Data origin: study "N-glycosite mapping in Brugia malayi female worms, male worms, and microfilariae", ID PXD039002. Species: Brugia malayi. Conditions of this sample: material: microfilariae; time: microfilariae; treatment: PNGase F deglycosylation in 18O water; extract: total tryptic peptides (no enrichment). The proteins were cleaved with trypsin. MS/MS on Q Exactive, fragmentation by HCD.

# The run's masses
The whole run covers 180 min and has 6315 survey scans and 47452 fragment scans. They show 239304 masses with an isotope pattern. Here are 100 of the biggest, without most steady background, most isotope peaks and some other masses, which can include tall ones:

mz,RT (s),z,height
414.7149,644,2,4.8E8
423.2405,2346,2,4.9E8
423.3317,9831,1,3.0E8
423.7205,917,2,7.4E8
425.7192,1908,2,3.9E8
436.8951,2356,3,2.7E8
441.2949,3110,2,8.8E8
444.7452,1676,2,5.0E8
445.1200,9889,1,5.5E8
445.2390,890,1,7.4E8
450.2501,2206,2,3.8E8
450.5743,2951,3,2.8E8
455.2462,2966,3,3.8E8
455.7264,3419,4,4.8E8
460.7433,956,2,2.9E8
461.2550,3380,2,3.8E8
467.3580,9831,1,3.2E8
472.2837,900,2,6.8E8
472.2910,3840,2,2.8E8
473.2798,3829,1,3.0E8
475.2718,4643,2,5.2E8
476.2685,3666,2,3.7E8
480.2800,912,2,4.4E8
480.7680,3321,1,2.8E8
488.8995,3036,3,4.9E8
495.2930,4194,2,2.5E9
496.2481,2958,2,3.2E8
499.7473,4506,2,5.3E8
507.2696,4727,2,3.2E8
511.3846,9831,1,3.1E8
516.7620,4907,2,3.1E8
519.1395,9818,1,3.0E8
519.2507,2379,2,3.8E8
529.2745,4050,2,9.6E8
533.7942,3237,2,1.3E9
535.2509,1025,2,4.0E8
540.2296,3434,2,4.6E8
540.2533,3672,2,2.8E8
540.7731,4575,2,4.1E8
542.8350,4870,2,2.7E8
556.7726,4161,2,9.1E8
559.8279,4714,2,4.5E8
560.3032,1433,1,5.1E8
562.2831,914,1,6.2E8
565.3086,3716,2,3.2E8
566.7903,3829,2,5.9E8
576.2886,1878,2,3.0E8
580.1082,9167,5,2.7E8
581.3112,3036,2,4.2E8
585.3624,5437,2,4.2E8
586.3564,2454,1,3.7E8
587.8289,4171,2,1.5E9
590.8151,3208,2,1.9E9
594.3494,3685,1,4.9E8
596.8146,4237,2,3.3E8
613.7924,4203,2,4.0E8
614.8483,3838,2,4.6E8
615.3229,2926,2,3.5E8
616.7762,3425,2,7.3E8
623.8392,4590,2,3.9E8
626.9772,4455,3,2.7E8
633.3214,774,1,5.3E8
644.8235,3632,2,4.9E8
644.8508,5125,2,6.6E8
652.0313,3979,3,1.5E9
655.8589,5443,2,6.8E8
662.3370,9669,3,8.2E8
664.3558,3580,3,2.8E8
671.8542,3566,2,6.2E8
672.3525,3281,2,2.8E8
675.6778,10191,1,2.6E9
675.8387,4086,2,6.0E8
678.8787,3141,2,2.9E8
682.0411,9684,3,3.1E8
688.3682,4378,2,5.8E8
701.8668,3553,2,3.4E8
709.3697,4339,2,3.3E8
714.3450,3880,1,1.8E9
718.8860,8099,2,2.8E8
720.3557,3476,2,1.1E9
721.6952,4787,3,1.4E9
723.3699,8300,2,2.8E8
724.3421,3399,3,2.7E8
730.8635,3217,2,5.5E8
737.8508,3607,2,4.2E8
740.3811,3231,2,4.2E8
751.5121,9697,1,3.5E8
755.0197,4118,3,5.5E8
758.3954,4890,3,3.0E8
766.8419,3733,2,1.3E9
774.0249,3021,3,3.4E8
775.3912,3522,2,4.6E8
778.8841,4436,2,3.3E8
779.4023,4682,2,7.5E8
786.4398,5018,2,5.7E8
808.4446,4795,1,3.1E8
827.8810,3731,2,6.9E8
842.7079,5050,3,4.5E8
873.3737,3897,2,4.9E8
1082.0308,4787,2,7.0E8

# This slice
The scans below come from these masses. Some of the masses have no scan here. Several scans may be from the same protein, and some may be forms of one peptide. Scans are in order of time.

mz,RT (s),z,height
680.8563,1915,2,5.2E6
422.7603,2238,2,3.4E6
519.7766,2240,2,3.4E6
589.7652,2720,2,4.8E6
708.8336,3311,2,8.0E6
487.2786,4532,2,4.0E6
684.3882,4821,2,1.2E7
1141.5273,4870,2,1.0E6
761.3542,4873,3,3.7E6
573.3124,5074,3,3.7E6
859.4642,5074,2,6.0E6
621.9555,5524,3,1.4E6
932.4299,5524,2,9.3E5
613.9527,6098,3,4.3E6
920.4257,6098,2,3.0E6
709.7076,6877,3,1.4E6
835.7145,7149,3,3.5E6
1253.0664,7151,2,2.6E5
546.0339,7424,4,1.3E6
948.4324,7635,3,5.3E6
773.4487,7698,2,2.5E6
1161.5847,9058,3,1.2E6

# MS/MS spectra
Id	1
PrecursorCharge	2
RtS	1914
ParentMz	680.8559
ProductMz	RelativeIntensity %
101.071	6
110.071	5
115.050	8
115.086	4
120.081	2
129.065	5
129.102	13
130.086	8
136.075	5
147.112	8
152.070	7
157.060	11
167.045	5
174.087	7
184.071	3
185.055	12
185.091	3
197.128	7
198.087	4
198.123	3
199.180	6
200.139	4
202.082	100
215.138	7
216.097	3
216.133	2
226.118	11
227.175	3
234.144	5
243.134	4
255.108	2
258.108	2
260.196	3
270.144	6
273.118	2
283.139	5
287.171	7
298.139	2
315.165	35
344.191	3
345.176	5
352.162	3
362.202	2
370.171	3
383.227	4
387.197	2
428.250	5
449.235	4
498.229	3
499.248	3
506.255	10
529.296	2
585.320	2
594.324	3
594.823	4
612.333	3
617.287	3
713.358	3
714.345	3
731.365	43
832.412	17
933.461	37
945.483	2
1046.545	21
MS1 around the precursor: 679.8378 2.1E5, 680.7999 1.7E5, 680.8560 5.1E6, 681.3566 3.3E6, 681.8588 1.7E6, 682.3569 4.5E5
Top hit: SNIITTPQGSQSK
Assignment confidence: very high
Could also be: none found
Peak identities: b2+ at 202.08, y7+ at 731.37, y9+ at 933.46, b3+ at 315.17, y10+ at 1046.55, y8+ at 832.41, y1-H2O+ at 129.10, b2-NH3+ at 185.06, PQ internal at 226.12, y5+ at 506.26, y1+ at 147.11, y1-NH3+ at 130.09, a2+ at 174.09, a3+ at 287.17, IT internal at 215.14, IT-H2O internal at 197.13, imm Q at 101.07, II-CO internal at 199.18, PQG internal at 283.14, y2+ at 234.14, b4+ at 428.25, y3-NH3+ at 345.18, SQ-H2O internal at 198.09, y4+ at 449.24, y7-H2O+ at 713.36, PQ-CO internal at 198.12, b6-H2O+ at 612.33, y3-H2O+ at 344.19, II internal at 227.18, b2-H2O+ at 184.07, PQGSQ internal at 498.23, y6-NH3+ at 617.29, y7-NH3+ at 714.35, SQ internal at 216.10, PQGS internal at 370.17, QGS-H2O internal at 255.11, y2-H2O+ at 216.13, b5+ at 529.30, y3+ at 362.20, QGS internal at 273.12, b3-NH3+ at 298.14

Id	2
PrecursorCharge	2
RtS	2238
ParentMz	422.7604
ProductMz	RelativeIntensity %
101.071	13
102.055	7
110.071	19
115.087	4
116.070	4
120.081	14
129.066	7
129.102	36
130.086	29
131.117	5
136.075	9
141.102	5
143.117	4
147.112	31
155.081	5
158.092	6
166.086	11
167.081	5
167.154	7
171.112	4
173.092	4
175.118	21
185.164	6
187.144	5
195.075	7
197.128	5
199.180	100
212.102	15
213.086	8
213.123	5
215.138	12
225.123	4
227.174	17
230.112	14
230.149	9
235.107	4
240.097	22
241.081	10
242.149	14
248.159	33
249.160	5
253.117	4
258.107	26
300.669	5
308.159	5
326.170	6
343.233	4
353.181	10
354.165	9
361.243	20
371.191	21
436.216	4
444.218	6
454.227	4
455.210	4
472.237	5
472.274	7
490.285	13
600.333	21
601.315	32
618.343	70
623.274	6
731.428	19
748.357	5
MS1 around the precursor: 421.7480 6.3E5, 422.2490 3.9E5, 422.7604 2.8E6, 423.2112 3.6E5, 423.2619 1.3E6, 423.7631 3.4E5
Top hit: LIQELTK
Assignment confidence: very high
Could also be: none found
Peak identities: a2+ at 199.18, y5+ at 618.34, y1-H2O+ at 129.10, y2+ at 248.16, y5-NH3+ at 601.32, y1+ at 147.11, y1-NH3+ at 130.09, QE internal at 258.11, QE-H2O internal at 240.10, IQE internal at 371.19, y5-H2O+ at 600.33, y3+ at 361.24, y6+ at 731.43, b2+ at 227.17, IQ internal at 242.15, QE-CO internal at 230.11, imm Q at 101.07, y4+ at 490.29, LT internal at 215.14, IQE-H2O internal at 353.18, y2-H2O+ at 230.15, y4-H2O+ at 472.27, imm E at 102.06, QELT internal at 472.24, LT-CO internal at 187.14, LT-H2O internal at 197.13, y5-H2O++ at 300.67, y3-H2O+ at 343.23

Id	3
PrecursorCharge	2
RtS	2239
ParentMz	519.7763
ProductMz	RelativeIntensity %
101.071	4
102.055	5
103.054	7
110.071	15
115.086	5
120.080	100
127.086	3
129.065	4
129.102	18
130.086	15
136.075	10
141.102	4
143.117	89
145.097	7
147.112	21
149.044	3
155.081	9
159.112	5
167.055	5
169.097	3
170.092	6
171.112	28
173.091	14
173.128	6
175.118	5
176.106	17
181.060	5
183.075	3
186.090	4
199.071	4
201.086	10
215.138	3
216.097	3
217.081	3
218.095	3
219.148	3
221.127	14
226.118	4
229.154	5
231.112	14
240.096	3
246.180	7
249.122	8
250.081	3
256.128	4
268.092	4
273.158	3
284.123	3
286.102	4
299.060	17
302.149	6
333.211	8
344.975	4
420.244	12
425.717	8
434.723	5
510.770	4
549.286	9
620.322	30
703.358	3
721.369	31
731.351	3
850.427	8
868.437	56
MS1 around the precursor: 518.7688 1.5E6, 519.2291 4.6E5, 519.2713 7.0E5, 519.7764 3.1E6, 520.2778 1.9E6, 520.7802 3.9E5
Top hit: AVFTAESSVK
Assignment confidence: very high
Could also be: none found
Peak identities: imm F at 120.08, a2+ at 143.12, y8+ at 868.44, y7+ at 721.37, y6+ at 620.32, b2+ at 171.11, y1+ at 147.11, y1-H2O+ at 129.10, y1-NH3+ at 130.09, TA internal at 173.09, FT-CO internal at 221.13, FT-H2O internal at 231.11, y4+ at 420.24, AE internal at 201.09, TA-H2O internal at 155.08, y5+ at 549.29, y3+ at 333.21, y8-H2O++ at 425.72, FT internal at 249.12, y8-H2O+ at 850.43, y2+ at 246.18, TA-CO internal at 145.10, y6-NH3++ at 302.15, imm E at 102.06, y8++ at 434.72, y2-NH3+ at 229.15, prec-H2O++ at 510.77, ES-H2O internal at 199.07, ES internal at 217.08, y7-H2O+ at 703.36, AE-H2O internal at 183.08

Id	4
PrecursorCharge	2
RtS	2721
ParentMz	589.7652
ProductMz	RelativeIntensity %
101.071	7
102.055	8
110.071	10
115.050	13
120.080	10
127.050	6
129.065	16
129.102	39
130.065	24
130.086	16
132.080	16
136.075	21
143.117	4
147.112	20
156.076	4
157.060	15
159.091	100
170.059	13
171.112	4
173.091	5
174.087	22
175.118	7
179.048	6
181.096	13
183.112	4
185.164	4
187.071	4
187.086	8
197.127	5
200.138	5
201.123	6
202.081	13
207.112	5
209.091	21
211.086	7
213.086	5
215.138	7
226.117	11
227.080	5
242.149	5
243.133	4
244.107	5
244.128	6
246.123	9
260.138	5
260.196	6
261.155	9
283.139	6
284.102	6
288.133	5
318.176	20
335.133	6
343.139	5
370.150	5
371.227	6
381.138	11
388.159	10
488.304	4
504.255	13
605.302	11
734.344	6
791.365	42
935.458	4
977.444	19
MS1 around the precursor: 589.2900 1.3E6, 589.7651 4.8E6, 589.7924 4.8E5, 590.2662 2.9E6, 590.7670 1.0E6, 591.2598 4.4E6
Top hit: unidentified

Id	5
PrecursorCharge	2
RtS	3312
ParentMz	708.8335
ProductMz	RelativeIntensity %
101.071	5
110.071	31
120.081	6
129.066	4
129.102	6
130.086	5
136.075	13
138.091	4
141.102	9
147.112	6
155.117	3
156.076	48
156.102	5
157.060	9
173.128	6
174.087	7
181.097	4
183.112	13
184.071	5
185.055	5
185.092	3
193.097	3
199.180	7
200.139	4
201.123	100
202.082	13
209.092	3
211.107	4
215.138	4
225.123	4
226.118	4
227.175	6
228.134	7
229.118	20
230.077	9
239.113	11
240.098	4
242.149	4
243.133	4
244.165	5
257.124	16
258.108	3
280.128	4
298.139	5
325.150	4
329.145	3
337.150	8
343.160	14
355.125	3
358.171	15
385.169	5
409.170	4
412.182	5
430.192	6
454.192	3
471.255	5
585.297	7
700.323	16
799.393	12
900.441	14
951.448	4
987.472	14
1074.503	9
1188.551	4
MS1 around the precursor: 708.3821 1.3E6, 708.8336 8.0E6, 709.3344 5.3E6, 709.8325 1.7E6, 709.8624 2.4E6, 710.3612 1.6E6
Top hit: DLNSSTVDNLTTH
Assignment confidence: very high
Could also be: none found
Peak identities: a2+ at 201.12, y1+ at 156.08, imm H at 110.07, b2+ at 229.12, y6+ at 700.32, y2+ at 257.12, y3+ at 358.17, b3+ at 343.16, y8+ at 900.44, y9+ at 987.47, NS internal at 202.08, y7+ at 799.39, y2-H2O+ at 239.11, DN internal at 230.08, y10+ at 1074.50, y5+ at 585.30, NS-CO internal at 174.09, LN internal at 228.13, b4+ at 430.19, NS-H2O internal at 184.07, y4+ at 471.26, b4-H2O+ at 412.18, y11+ at 1188.55, LN-CO internal at 200.14, b2-H2O+ at 211.11, LT internal at 215.14, b3-H2O+ at 325.15, VDN internal at 329.15

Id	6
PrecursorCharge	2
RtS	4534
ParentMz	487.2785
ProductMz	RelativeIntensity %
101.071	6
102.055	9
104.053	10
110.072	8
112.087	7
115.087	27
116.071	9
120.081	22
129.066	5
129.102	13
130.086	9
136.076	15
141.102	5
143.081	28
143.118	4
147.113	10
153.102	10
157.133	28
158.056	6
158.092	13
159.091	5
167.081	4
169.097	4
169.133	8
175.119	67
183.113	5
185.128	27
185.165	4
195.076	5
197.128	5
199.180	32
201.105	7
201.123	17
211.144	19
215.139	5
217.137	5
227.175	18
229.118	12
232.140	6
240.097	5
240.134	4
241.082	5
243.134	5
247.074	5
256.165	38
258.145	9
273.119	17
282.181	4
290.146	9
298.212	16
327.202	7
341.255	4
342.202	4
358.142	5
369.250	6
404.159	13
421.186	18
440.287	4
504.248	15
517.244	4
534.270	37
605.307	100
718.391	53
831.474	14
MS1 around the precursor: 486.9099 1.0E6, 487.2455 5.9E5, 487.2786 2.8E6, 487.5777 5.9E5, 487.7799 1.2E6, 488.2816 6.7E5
Top hit: AALLALMDR
Assignment confidence: very high
Could also be: none found
Peak identities: y5+ at 605.31, y1+ at 175.12, y6+ at 718.39, b3+ at 256.17, y4+ at 534.27, LL-CO internal at 199.18, AL-CO internal at 157.13, b2+ at 143.08, AL internal at 185.13, a2+ at 115.09, y3+ at 421.19, LL internal at 227.18, y2-NH3+ at 273.12, ALL internal at 298.21, y7+ at 831.47, y1-NH3+ at 158.09, y3-NH3+ at 404.16, imm M at 104.05, y2+ at 290.15, imm R-NH3 at 112.09, b4+ at 369.25, MD internal at 247.07, a4+ at 341.26, y4-NH3+ at 517.24, b5+ at 440.29

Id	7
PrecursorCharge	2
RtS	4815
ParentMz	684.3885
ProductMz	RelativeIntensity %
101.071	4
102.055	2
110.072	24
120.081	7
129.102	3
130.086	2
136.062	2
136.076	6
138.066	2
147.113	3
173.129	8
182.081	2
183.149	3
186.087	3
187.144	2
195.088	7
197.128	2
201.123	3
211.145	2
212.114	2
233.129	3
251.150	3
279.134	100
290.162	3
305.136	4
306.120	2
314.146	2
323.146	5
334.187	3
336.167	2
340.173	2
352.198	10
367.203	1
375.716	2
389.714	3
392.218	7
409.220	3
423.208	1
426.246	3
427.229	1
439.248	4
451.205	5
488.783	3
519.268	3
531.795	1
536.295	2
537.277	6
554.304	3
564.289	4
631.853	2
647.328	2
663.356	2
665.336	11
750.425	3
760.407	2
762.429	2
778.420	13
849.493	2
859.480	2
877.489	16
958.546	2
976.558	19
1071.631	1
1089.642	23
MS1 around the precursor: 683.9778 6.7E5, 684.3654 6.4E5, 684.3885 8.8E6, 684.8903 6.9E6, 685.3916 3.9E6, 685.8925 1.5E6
Top hit: TLHGQQLVVLPY
Assignment confidence: very high
Could also be: none found
Peak identities: y2+ at 279.13, imm H at 110.07, b10+ at 1089.64, b9+ at 976.56, b8+ at 877.49, b7+ at 778.42, b6+ at 665.34, b3+ at 352.20, HG internal at 195.09, y3+ at 392.22, b5+ at 537.28, imm Y at 136.08, HGQQ internal at 451.21, HGQ internal at 323.15, imm Q at 101.07, b8++ at 439.25, b3-H2O+ at 334.19, a7+ at 750.43, b5-H2O+ at 519.27, LP-CO internal at 183.15, b9++ at 488.78, GQ internal at 186.09, LH internal at 251.15, b4+ at 409.22, b7++ at 389.71, y1+ at 182.08, a8+ at 849.49, b6-H2O+ at 647.33, b8-H2O+ at 859.48, LP internal at 211.15, a2+ at 187.14, b2-H2O+ at 197.13, b7-H2O+ at 760.41, GQQ internal at 314.15, b9-H2O+ at 958.55, b10-H2O+ at 1071.63, GQQL internal at 427.23

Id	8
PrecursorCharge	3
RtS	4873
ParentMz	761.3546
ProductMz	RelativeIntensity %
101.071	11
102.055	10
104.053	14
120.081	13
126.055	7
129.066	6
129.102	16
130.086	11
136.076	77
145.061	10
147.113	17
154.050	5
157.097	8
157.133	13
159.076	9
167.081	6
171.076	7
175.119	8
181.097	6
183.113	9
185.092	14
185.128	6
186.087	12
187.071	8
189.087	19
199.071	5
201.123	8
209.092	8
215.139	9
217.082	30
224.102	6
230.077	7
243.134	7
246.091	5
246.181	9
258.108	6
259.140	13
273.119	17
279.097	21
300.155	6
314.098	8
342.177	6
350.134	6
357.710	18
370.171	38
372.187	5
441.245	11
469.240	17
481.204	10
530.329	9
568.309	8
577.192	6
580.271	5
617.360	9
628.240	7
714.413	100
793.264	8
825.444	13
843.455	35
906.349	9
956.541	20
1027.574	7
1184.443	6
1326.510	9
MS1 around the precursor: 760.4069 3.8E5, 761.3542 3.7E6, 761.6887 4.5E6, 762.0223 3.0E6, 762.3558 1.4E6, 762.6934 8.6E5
Top hit: SEMNDTDLYDAAIEPSGQVVK
Assignment confidence: very high
Could also be: none found
Peak identities: y7+ at 714.41, imm Y at 136.08, PSGQ internal at 370.17, y8+ at 843.46, b2+ at 217.08, YD internal at 279.10, y9+ at 956.54, a2+ at 189.09, y7++ at 357.71, y1+ at 147.11, PSGQV internal at 469.24, SGQ internal at 273.12, y1-H2O+ at 129.10, imm M at 104.05, PS internal at 185.09, y8-H2O+ at 825.44, AI-CO internal at 157.13, GQ internal at 186.09, imm Q at 101.07, y1-NH3+ at 130.09, imm E at 102.06, SG internal at 145.06, IE-CO internal at 215.14, b8+ at 906.35, y6+ at 617.36, y2+ at 246.18, b12+ at 1326.51, y5+ at 530.33, DA-CO internal at 159.08, PS-CO internal at 157.10, PSGQVV internal at 568.31, b7+ at 793.26, DA internal at 187.07, IE internal at 243.13, y10+ at 1027.57, ND internal at 230.08, YDA internal at 350.13, AI internal at 185.13, b10+ at 1184.44, PS-H2O internal at 167.08, DAA internal at 258.11, b5+ at 577.19, MN internal at 246.09, b2-H2O+ at 199.07, SGQV internal at 372.19

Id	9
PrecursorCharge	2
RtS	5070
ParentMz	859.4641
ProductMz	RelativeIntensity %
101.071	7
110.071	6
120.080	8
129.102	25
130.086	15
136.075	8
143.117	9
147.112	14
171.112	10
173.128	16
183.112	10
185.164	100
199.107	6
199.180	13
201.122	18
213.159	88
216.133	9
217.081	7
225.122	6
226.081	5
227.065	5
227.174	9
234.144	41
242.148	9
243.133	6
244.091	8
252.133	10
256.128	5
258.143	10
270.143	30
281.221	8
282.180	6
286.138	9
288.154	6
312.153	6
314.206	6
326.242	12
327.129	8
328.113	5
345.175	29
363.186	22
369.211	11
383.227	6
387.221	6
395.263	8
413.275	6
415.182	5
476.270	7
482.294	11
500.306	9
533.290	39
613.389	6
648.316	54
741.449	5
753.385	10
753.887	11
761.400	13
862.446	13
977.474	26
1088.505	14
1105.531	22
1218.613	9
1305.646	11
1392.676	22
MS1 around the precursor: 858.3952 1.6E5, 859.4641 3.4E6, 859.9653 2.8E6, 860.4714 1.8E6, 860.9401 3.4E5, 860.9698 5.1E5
Top hit: VLISSLQDTLN(deam)GIESK
Assignment confidence: very high
Could also be: none found
Peak identities: a2+ at 185.16, b2+ at 213.16, y6+ at 648.32, y2+ at 234.14, y5+ at 533.29, ISS-H2O internal at 270.14, y3-H2O+ at 345.18, y9+ at 977.47, y1-H2O+ at 129.10, y13+ at 1392.68, y10+ at 1105.53, y3+ at 363.19, IS internal at 201.12, IS-CO internal at 173.13, y1-NH3+ at 130.09, y1+ at 147.11, y10-NH3+ at 1088.51, LI-CO internal at 199.18, y8+ at 862.45, y7+ at 761.40, b3+ at 326.24, y12+ at 1305.65, y14++ 13C at 753.89, b5-H2O+ at 482.29, IS-H2O internal at 183.11, GI internal at 171.11, y14++ at 753.39, LN(deam)G internal at 286.14, y11+ at 1218.61, y2-H2O+ at 216.13, GI-CO internal at 143.12, LQ internal at 242.15, b5+ at 500.31, LI internal at 227.17, b4-H2O+ at 395.26, QD internal at 244.09, y4+ at 476.27, DT internal at 217.08, imm Q at 101.07, ISS internal at 288.15, b4+ at 413.28, IE internal at 243.13, b6+ at 613.39, LIS internal at 314.21, IE-H2O internal at 225.12, b7+ at 741.45, N(deam)GIE internal at 415.18

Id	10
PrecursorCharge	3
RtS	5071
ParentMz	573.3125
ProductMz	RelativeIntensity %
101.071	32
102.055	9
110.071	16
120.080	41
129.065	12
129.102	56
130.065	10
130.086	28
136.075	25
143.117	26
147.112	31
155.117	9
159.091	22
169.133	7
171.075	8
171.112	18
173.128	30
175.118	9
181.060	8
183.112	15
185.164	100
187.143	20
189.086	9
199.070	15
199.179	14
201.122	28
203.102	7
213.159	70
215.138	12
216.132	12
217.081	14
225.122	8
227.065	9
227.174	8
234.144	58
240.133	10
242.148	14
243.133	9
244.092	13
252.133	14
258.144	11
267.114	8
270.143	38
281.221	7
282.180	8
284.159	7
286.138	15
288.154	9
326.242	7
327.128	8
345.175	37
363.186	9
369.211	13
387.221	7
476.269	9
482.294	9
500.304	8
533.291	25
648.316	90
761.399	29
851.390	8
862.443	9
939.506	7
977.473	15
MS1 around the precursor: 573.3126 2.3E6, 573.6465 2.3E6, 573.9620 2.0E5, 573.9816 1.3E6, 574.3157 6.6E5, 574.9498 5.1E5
The same neutral mass as scan 9, at another charge and at about the same time. Shared peaks include that scan's y2+, y3+, y4+, y5+, y6+, y7+, y8+ and y9+.
Top hit: VLISSLQDTLN(deam)GIESK
Assignment confidence: very high
Could also be: none found
Peak identities: a2+ at 185.16, y6+ at 648.32, b2+ at 213.16, y2+ at 234.14, y1-H2O+ at 129.10, ISS-H2O internal at 270.14, y3-H2O+ at 345.18, imm Q at 101.07, y1+ at 147.11, IS-CO internal at 173.13, y7+ at 761.40, IS internal at 201.12, y1-NH3+ at 130.09, GI-CO internal at 143.12, y5+ at 533.29, TL-CO internal at 187.14, GI internal at 171.11, IS-H2O internal at 183.11, DT-H2O internal at 199.07, LN(deam)G internal at 286.14, y9+ at 977.47, DT internal at 217.08, LQ internal at 242.15, LI-CO internal at 199.18, QD internal at 244.09, y2-H2O+ at 216.13, TL internal at 215.14, y5-H2O++ at 258.14, imm E at 102.06, y3+ at 363.19, DT-CO internal at 189.09, b5-H2O+ at 482.29, ISS internal at 288.15, IE internal at 243.13, y8+ at 862.44, y4+ at 476.27, b5+ at 500.30, LI internal at 227.17, IE-H2O internal at 225.12, b9-H2O+ at 939.51, b3+ at 326.24

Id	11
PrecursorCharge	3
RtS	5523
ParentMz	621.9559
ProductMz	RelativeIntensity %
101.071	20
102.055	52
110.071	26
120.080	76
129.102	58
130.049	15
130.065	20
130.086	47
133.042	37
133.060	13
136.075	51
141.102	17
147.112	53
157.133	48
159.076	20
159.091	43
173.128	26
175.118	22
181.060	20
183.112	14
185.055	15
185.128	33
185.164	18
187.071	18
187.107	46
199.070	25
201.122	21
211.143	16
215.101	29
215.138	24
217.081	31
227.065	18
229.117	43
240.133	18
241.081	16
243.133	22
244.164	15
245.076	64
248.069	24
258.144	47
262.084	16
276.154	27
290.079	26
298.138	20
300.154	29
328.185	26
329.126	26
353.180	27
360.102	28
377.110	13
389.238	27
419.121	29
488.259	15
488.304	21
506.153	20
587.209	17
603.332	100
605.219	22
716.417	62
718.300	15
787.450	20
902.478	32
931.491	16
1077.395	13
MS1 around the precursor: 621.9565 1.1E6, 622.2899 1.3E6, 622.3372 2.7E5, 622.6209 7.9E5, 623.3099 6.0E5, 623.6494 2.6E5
Top hit: VSC(cam)EEIDEDAIDVLEK
Assignment confidence: very high
Could also be: none found
Peak identities: y5+ at 603.33, y6+ at 716.42, y1-H2O+ at 129.10, y1+ at 147.11, imm E at 102.06, y2-H2O+ at 258.14, y1-NH3+ at 130.09, b2+ at 187.11, imm C(cam) at 133.04, y8+ at 902.48, C(cam)EE internal at 419.12, DAI internal at 300.15, DED internal at 360.10, y3+ at 389.24, y2+ at 276.15, IDV internal at 328.19, b3-H2O+ at 329.13, b5+ at 605.22, y4+ at 488.30, y7+ at 787.45, SC(cam)EE internal at 506.15, b5-H2O+ at 587.21, b6+ at 718.30, SC(cam)E internal at 377.11, b9+ at 1077.40

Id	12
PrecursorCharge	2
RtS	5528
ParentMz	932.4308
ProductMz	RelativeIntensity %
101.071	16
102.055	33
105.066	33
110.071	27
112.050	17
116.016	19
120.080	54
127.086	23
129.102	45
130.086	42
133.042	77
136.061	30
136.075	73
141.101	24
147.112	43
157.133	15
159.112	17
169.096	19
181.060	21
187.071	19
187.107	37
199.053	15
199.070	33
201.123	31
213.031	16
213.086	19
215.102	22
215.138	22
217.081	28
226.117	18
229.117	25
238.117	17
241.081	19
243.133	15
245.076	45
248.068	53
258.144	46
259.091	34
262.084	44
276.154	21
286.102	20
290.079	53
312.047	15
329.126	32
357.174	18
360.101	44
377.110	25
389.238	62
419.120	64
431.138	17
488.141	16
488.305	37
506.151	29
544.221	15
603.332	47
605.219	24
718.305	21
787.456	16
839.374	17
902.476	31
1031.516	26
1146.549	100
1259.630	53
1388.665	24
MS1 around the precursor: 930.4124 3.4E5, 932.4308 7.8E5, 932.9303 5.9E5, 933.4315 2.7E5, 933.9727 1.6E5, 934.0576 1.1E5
The same neutral mass as scan 11, at another charge and at about the same time. Shared peaks include scan 11's b6+, y1+, y2+, y3+, y4+, y5+, y7+ and y8+.
Top hit: VSC(cam)EEIDEDAIDVLEK
Assignment confidence: very high
Could also be: none found
Peak identities: y10+ at 1146.55, imm C(cam) at 133.04, C(cam)EE internal at 419.12, y3+ at 389.24, y11+ at 1259.63, y5+ at 603.33, y2-H2O+ at 258.14, y1-H2O+ at 129.10, DED internal at 360.10, y1+ at 147.11, y1-NH3+ at 130.09, y4+ at 488.31, b2+ at 187.11, imm E at 102.06, b3-H2O+ at 329.13, y8+ at 902.48, SC(cam)EE internal at 506.15, y9+ at 1031.52, SC(cam)E internal at 377.11, y12+ at 1388.67, b5+ at 605.22, y2+ at 276.15, b6+ at 718.31, b2-H2O+ at 169.10, y14++ at 839.37, DEDA internal at 431.14, a2+ at 159.11, y7+ at 787.46

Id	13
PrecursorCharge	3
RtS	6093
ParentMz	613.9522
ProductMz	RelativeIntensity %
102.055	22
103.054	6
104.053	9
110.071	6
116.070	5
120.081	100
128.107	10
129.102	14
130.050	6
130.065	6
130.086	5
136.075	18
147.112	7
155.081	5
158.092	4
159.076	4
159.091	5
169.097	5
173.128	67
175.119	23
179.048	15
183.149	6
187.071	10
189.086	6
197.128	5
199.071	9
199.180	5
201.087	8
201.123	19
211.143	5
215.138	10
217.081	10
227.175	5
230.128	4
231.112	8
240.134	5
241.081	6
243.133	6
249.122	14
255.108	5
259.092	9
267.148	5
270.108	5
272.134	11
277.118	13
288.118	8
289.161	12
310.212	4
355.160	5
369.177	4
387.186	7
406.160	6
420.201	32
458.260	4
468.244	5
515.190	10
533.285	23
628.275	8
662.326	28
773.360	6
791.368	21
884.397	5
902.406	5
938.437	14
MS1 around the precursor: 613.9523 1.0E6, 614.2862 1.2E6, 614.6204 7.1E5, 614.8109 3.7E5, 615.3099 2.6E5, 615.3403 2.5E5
Top hit: SIEGVSEAEFEEIMNR
Assignment confidence: very high
Could also be: none found
Peak identities: imm F at 120.08, a2+ at 173.13, y3+ at 420.20, y5+ at 662.33, y4+ at 533.29, y1+ at 175.12, imm E at 102.06, y6+ at 791.37, b2+ at 201.12, EF-CO internal at 249.12, y7+ at 938.44, EF internal at 277.12, y2+ at 289.16, y2-NH3+ at 272.13, EG internal at 187.07, IE-CO internal at 215.14, SE internal at 217.08, imm M at 104.05, EE internal at 259.09, SE-H2O internal at 199.07, EA internal at 201.09, SEA internal at 288.12, b4+ at 387.19, EFE internal at 406.16, EE-H2O internal at 241.08, IE internal at 243.13, SE-CO internal at 189.09, b8+ at 773.36, y4++ at 267.15, b9-H2O+ at 884.40, SEA-H2O internal at 270.11, b9+ at 902.41, b5-H2O+ at 468.24, EG-CO internal at 159.08, b4-H2O+ at 369.18, y1-NH3+ at 158.09

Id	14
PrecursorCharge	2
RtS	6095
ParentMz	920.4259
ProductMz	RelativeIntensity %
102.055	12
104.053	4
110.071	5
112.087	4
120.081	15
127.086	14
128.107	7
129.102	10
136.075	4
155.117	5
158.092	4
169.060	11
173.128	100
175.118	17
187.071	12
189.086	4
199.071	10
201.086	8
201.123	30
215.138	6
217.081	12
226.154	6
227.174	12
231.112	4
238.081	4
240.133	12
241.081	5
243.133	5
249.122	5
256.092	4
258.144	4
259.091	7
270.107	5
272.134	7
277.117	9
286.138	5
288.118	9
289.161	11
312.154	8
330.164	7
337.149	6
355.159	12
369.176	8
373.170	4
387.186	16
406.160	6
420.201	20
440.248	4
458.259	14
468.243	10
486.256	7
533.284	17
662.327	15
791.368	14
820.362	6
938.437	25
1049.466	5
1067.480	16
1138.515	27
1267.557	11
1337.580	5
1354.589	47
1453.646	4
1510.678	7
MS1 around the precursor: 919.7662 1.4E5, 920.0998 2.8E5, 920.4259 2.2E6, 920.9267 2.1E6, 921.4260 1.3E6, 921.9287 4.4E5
Same neutral mass as scan 13, in a different charge state and at about the same time. Recurring here: scan 13's b4+, y1+, y2+, y3+, y4+, y5+, y6+ and y7+.
Top hit: SIEGVSEAEFEEIMNR
Assignment confidence: very high
Could also be: none found
Peak identities: a2+ at 173.13, y11+ at 1354.59, b2+ at 201.12, y9+ at 1138.52, y7+ at 938.44, y3+ at 420.20, y1+ at 175.12, y4+ at 533.28, y8+ at 1067.48, b4+ at 387.19, imm F at 120.08, y5+ at 662.33, y6+ at 791.37, a5+ at 458.26, EG internal at 187.07, SE internal at 217.08, imm E at 102.06, y2+ at 289.16, y10+ at 1267.56, EG-H2O internal at 169.06, b5-H2O+ at 468.24, SE-H2O internal at 199.07, SEA internal at 288.12, EF internal at 277.12, b4-H2O+ at 369.18, EA internal at 201.09, b3-H2O+ at 312.15, EE internal at 259.09, b5+ at 486.26, y13+ at 1510.68, y2-NH3+ at 272.13, b3+ at 330.16, y14++ at 820.36, IE-CO internal at 215.14, EFE internal at 406.16, IE internal at 243.13, EF-CO internal at 249.12, EE-H2O internal at 241.08, SEA-H2O internal at 270.11, EGV internal at 286.14, b10+ at 1049.47, SE-CO internal at 189.09, imm R-NH3 at 112.09, y1-NH3+ at 158.09, EGVS internal at 373.17, y12+ at 1453.65, imm M at 104.05

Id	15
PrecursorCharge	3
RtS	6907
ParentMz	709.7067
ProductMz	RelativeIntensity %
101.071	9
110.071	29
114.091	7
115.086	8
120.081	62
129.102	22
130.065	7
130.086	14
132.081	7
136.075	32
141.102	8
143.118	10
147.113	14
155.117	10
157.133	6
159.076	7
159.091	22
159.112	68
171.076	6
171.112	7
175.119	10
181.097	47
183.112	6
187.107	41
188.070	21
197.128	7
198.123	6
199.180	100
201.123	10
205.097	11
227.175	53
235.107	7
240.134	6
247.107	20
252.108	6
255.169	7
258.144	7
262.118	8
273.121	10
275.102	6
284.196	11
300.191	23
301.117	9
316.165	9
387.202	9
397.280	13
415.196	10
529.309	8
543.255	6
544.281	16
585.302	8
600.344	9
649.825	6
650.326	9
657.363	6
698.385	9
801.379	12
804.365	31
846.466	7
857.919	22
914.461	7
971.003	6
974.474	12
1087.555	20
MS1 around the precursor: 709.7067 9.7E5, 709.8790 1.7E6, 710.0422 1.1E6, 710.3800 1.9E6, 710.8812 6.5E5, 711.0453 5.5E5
Top hit: SVLIISTDPAHNISDAFAQK
Assignment confidence: high
Could also be: none found
Peak identities: a2+ at 159.11, imm F at 120.08, b2+ at 187.11, imm H at 110.07, b3+ at 300.19, y1-H2O+ at 129.10, y16++ at 857.92, y1-NH3+ at 130.09, y1+ at 147.11, y15++ at 801.38, imm Q at 101.07, y12++ 13C at 650.33, y17++ at 914.46, y2-NH3+ at 258.14, y12++ at 649.83, y18++ at 971.00

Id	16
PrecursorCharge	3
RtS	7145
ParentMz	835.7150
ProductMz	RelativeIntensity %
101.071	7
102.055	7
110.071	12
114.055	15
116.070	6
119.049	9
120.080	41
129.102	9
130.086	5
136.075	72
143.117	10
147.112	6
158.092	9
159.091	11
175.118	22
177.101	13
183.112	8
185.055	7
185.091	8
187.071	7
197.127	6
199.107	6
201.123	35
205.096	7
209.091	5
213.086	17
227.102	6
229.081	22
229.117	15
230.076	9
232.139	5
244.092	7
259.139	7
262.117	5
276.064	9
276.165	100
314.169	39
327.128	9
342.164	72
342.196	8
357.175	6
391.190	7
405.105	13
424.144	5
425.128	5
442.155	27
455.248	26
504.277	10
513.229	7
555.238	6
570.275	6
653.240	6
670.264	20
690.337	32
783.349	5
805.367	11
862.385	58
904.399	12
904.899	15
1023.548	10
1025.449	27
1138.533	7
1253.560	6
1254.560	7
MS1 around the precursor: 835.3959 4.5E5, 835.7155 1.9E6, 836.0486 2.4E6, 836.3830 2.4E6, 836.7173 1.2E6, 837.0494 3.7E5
Top hit: (ac)-ADILDQPDNDLDLYGDGELDTR
Assignment confidence: very high
Could also be: none found
Peak identities: y2+ at 276.17, b3+ at 342.16, imm Y at 136.08, y8+ at 862.39, a3+ at 314.17, DI-CO internal at 201.12, y6+ at 690.34, y9+ at 1025.45, PDND internal at 442.16, b4+ at 455.25, b2+ at 229.08, y1+ at 175.12, PDNDLD internal at 670.26, PD internal at 213.09, b1+ at 114.06, DI internal at 229.12, y16++ 13C at 904.90, y16++ at 904.40, y7+ at 805.37, y4+ at 504.28, PDN internal at 327.13, DN internal at 230.08, y1-NH3+ at 158.09, PD-CO internal at 185.09, y9++ at 513.23, y11+ 13C at 1254.56, y2-NH3+ at 259.14, y10+ at 1138.53, y3+ at 391.19, imm Q at 101.07, imm E at 102.06, DQ internal at 244.09, GE internal at 187.07, PDNDL internal at 555.24, b5+ at 570.28, y11+ at 1253.56, LDQ internal at 357.18

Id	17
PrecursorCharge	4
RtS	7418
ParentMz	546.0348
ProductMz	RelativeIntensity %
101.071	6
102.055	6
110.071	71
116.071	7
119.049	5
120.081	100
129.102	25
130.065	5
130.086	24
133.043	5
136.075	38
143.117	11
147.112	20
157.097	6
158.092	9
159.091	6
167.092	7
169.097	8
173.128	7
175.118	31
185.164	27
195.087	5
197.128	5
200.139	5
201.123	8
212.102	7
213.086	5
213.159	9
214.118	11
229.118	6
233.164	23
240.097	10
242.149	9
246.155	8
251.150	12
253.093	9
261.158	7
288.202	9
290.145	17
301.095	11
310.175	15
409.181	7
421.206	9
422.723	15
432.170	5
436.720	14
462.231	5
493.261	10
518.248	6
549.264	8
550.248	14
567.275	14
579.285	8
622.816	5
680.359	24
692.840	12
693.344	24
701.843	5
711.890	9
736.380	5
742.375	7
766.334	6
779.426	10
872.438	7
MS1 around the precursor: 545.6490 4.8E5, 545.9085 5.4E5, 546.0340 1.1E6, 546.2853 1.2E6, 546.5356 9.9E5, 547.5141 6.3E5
Top hit: VNIHDVGHIVC(cam)GTVIQEYK
Assignment confidence: very high
Could also be: none found
Peak identities: imm H at 110.07, imm Y at 136.08, IV-CO internal at 185.16, y1-H2O+ at 129.10, y1-NH3+ at 130.09, y5+ at 680.36, y1+ at 147.11, b5++ at 290.15, y2+ at 310.18, b8++ at 436.72, y4+ at 567.28, y4-NH3+ at 550.25, b13-H2O++ at 692.84, IH internal at 251.15, b2+ at 214.12, y6+ at 779.43, b9++ at 493.26, IQ internal at 242.15, y3-H2O+ at 421.21, HD internal at 253.09, IV internal at 213.16, y9++ at 549.26, TV internal at 201.12, b5+ at 579.29, b14-H2O++ at 742.38, TV-CO internal at 173.13, b8+ at 872.44, GH-CO internal at 167.09, HDVG internal at 409.18, imm E at 102.06, imm Q at 101.07, VG internal at 157.10, GH internal at 195.09, b11++ at 622.82, imm C(cam) at 133.04, b13++ at 701.84

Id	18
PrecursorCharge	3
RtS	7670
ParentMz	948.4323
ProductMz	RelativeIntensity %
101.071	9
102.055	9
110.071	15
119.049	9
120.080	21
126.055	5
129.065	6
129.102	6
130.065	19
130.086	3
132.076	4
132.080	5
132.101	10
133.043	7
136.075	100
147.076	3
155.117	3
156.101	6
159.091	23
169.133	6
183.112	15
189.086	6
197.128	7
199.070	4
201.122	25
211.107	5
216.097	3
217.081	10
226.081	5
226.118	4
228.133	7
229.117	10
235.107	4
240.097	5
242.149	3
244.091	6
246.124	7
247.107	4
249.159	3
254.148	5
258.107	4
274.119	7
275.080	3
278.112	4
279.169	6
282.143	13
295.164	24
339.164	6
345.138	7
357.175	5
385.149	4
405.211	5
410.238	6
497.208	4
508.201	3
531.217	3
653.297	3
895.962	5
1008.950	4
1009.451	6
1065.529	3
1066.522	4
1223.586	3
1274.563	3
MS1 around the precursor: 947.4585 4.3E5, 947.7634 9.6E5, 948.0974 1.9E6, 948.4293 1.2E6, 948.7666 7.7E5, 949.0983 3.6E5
Top hit: no peptide assigned

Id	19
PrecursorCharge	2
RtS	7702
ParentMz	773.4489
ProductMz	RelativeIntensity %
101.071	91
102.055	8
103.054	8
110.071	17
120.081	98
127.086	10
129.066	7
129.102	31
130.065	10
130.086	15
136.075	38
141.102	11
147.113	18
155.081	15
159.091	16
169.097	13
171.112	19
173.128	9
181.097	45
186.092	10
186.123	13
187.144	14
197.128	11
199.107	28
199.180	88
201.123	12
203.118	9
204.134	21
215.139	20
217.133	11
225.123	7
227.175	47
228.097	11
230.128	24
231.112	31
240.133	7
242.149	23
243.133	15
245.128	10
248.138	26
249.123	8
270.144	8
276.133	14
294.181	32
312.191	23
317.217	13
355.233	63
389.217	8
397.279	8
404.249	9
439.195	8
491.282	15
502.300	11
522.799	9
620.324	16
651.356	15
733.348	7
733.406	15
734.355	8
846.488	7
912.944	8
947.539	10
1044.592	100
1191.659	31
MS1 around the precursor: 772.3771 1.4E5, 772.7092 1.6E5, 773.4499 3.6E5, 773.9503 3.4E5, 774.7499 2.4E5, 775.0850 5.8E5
Top hit: LLQFPTLIESSLGK
Assignment confidence: very high
Could also be: none found
Peak identities: y10+ at 1044.59, imm F at 120.08, imm Q at 101.07, a2+ at 199.18, b3+ at 355.23, b2+ at 227.18, PT-H2O internal at 181.10, PTL-H2O internal at 294.18, y11+ at 1191.66, y1-H2O+ at 129.10, PT internal at 199.11, QF-CO internal at 248.14, PTL internal at 312.19, LQ internal at 242.15, y2+ at 204.13, TL internal at 215.14, LG internal at 171.11, y1+ at 147.11, y6+ at 620.32, y7+ at 733.41, y1-NH3+ at 130.09, IE internal at 243.13, y12-H2O++ at 651.36, y5+ at 491.28, TL-CO internal at 187.14, QF internal at 276.13, y3+ at 317.22, y2-H2O+ at 186.12, SL internal at 201.12, FP-CO internal at 217.13, b4+ at 502.30, TL-H2O internal at 197.13, FP internal at 245.13, y9+ at 947.54, SL-CO internal at 173.13, y4+ at 404.25, y10++ at 522.80, imm E at 102.06, LQF internal at 389.22, IE-H2O internal at 225.12, y8+ at 846.49

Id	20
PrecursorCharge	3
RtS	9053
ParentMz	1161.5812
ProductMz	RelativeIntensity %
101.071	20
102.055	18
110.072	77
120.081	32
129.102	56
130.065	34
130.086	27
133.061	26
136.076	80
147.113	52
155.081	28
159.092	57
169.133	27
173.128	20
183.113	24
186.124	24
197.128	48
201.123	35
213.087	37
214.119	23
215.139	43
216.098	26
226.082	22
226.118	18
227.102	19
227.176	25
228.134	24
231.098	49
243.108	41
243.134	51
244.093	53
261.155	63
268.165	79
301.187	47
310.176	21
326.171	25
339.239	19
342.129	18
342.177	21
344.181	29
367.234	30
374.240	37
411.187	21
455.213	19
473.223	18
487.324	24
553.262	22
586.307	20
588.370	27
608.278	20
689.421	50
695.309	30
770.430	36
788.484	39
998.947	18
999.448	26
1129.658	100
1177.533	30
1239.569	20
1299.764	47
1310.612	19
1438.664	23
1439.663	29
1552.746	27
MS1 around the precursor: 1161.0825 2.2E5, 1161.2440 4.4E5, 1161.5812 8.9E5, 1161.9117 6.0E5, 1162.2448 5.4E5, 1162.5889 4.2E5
Top hit: none found

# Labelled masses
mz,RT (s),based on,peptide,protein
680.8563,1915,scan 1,SNIITTPQGSQSK,Bma-cfim-2
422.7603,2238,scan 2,LIQELTK,Bm1_42140
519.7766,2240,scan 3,AVFTAESSVK,Bma-cfim-2
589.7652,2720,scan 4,not assigned,-
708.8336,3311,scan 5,DLNSSTVDNLTTH,Bm1_42140
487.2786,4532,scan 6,AALLALMDR,acetyl-CoA C-acyltransferase (A0A0H5SPD2)
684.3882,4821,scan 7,TLHGQQLVVLPY,Bma-cfim-2
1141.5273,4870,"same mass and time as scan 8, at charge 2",SEMNDTDLYDAAIEPSGQVVK,Bma-cfim-2
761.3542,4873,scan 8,SEMNDTDLYDAAIEPSGQVVK,Bma-cfim-2
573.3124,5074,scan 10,VLISSLQDTLN(deam)GIESK,Bma-cfim-2
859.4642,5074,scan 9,VLISSLQDTLN(deam)GIESK,Bma-cfim-2
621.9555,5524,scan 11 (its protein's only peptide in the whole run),VSC(cam)EEIDEDAIDVLEK,Bma-dgn-1 (rests on one peptide)
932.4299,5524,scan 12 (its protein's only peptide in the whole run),VSC(cam)EEIDEDAIDVLEK,Bma-dgn-1 (rests on one peptide)
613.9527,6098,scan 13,SIEGVSEAEFEEIMNR,Bma-cfim-2
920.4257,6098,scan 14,SIEGVSEAEFEEIMNR,Bma-cfim-2
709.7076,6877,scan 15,SVLIISTDPAHNISDAFAQK,Bm1_42140
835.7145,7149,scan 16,(ac)-ADILDQPDNDLDLYGDGELDTR,Bma-cfim-2
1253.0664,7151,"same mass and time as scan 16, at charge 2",(ac)-ADILDQPDNDLDLYGDGELDTR,Bma-cfim-2
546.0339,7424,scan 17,VNIHDVGHIVC(cam)GTVIQEYK,acetyl-CoA C-acyltransferase (A0A0H5SPD2)
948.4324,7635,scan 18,not assigned,-
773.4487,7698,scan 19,LLQFPTLIESSLGK,Bm1_42140
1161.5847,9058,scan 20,not assigned,-

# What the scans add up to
- Scans 1, 3, 7, 8, 9, 10, 13, 14 and 16: 7 peptides of RRM domain-containing protein (Bma-cfim-2, A0A4E9FZZ7). These scans cover residues 2-23, 61-81, 89-101, 165-174, 184-195, 411-426 and 474-489 of its 584 residues.
- Scans 2, 5, 15 and 19: 4 peptides of ATPase ASNA1 homolog (Bm1_42140, A8Q3T2). These scans cover residues 49-68, 161-174, 246-252 and 332-344 of its 344 residues.
- Scans 6 and 17: 2 peptides of acetyl-CoA C-acyltransferase (Bm1745, A0A0H5SPD2). These scans cover residues 124-132 and 135-153 of its 518 residues.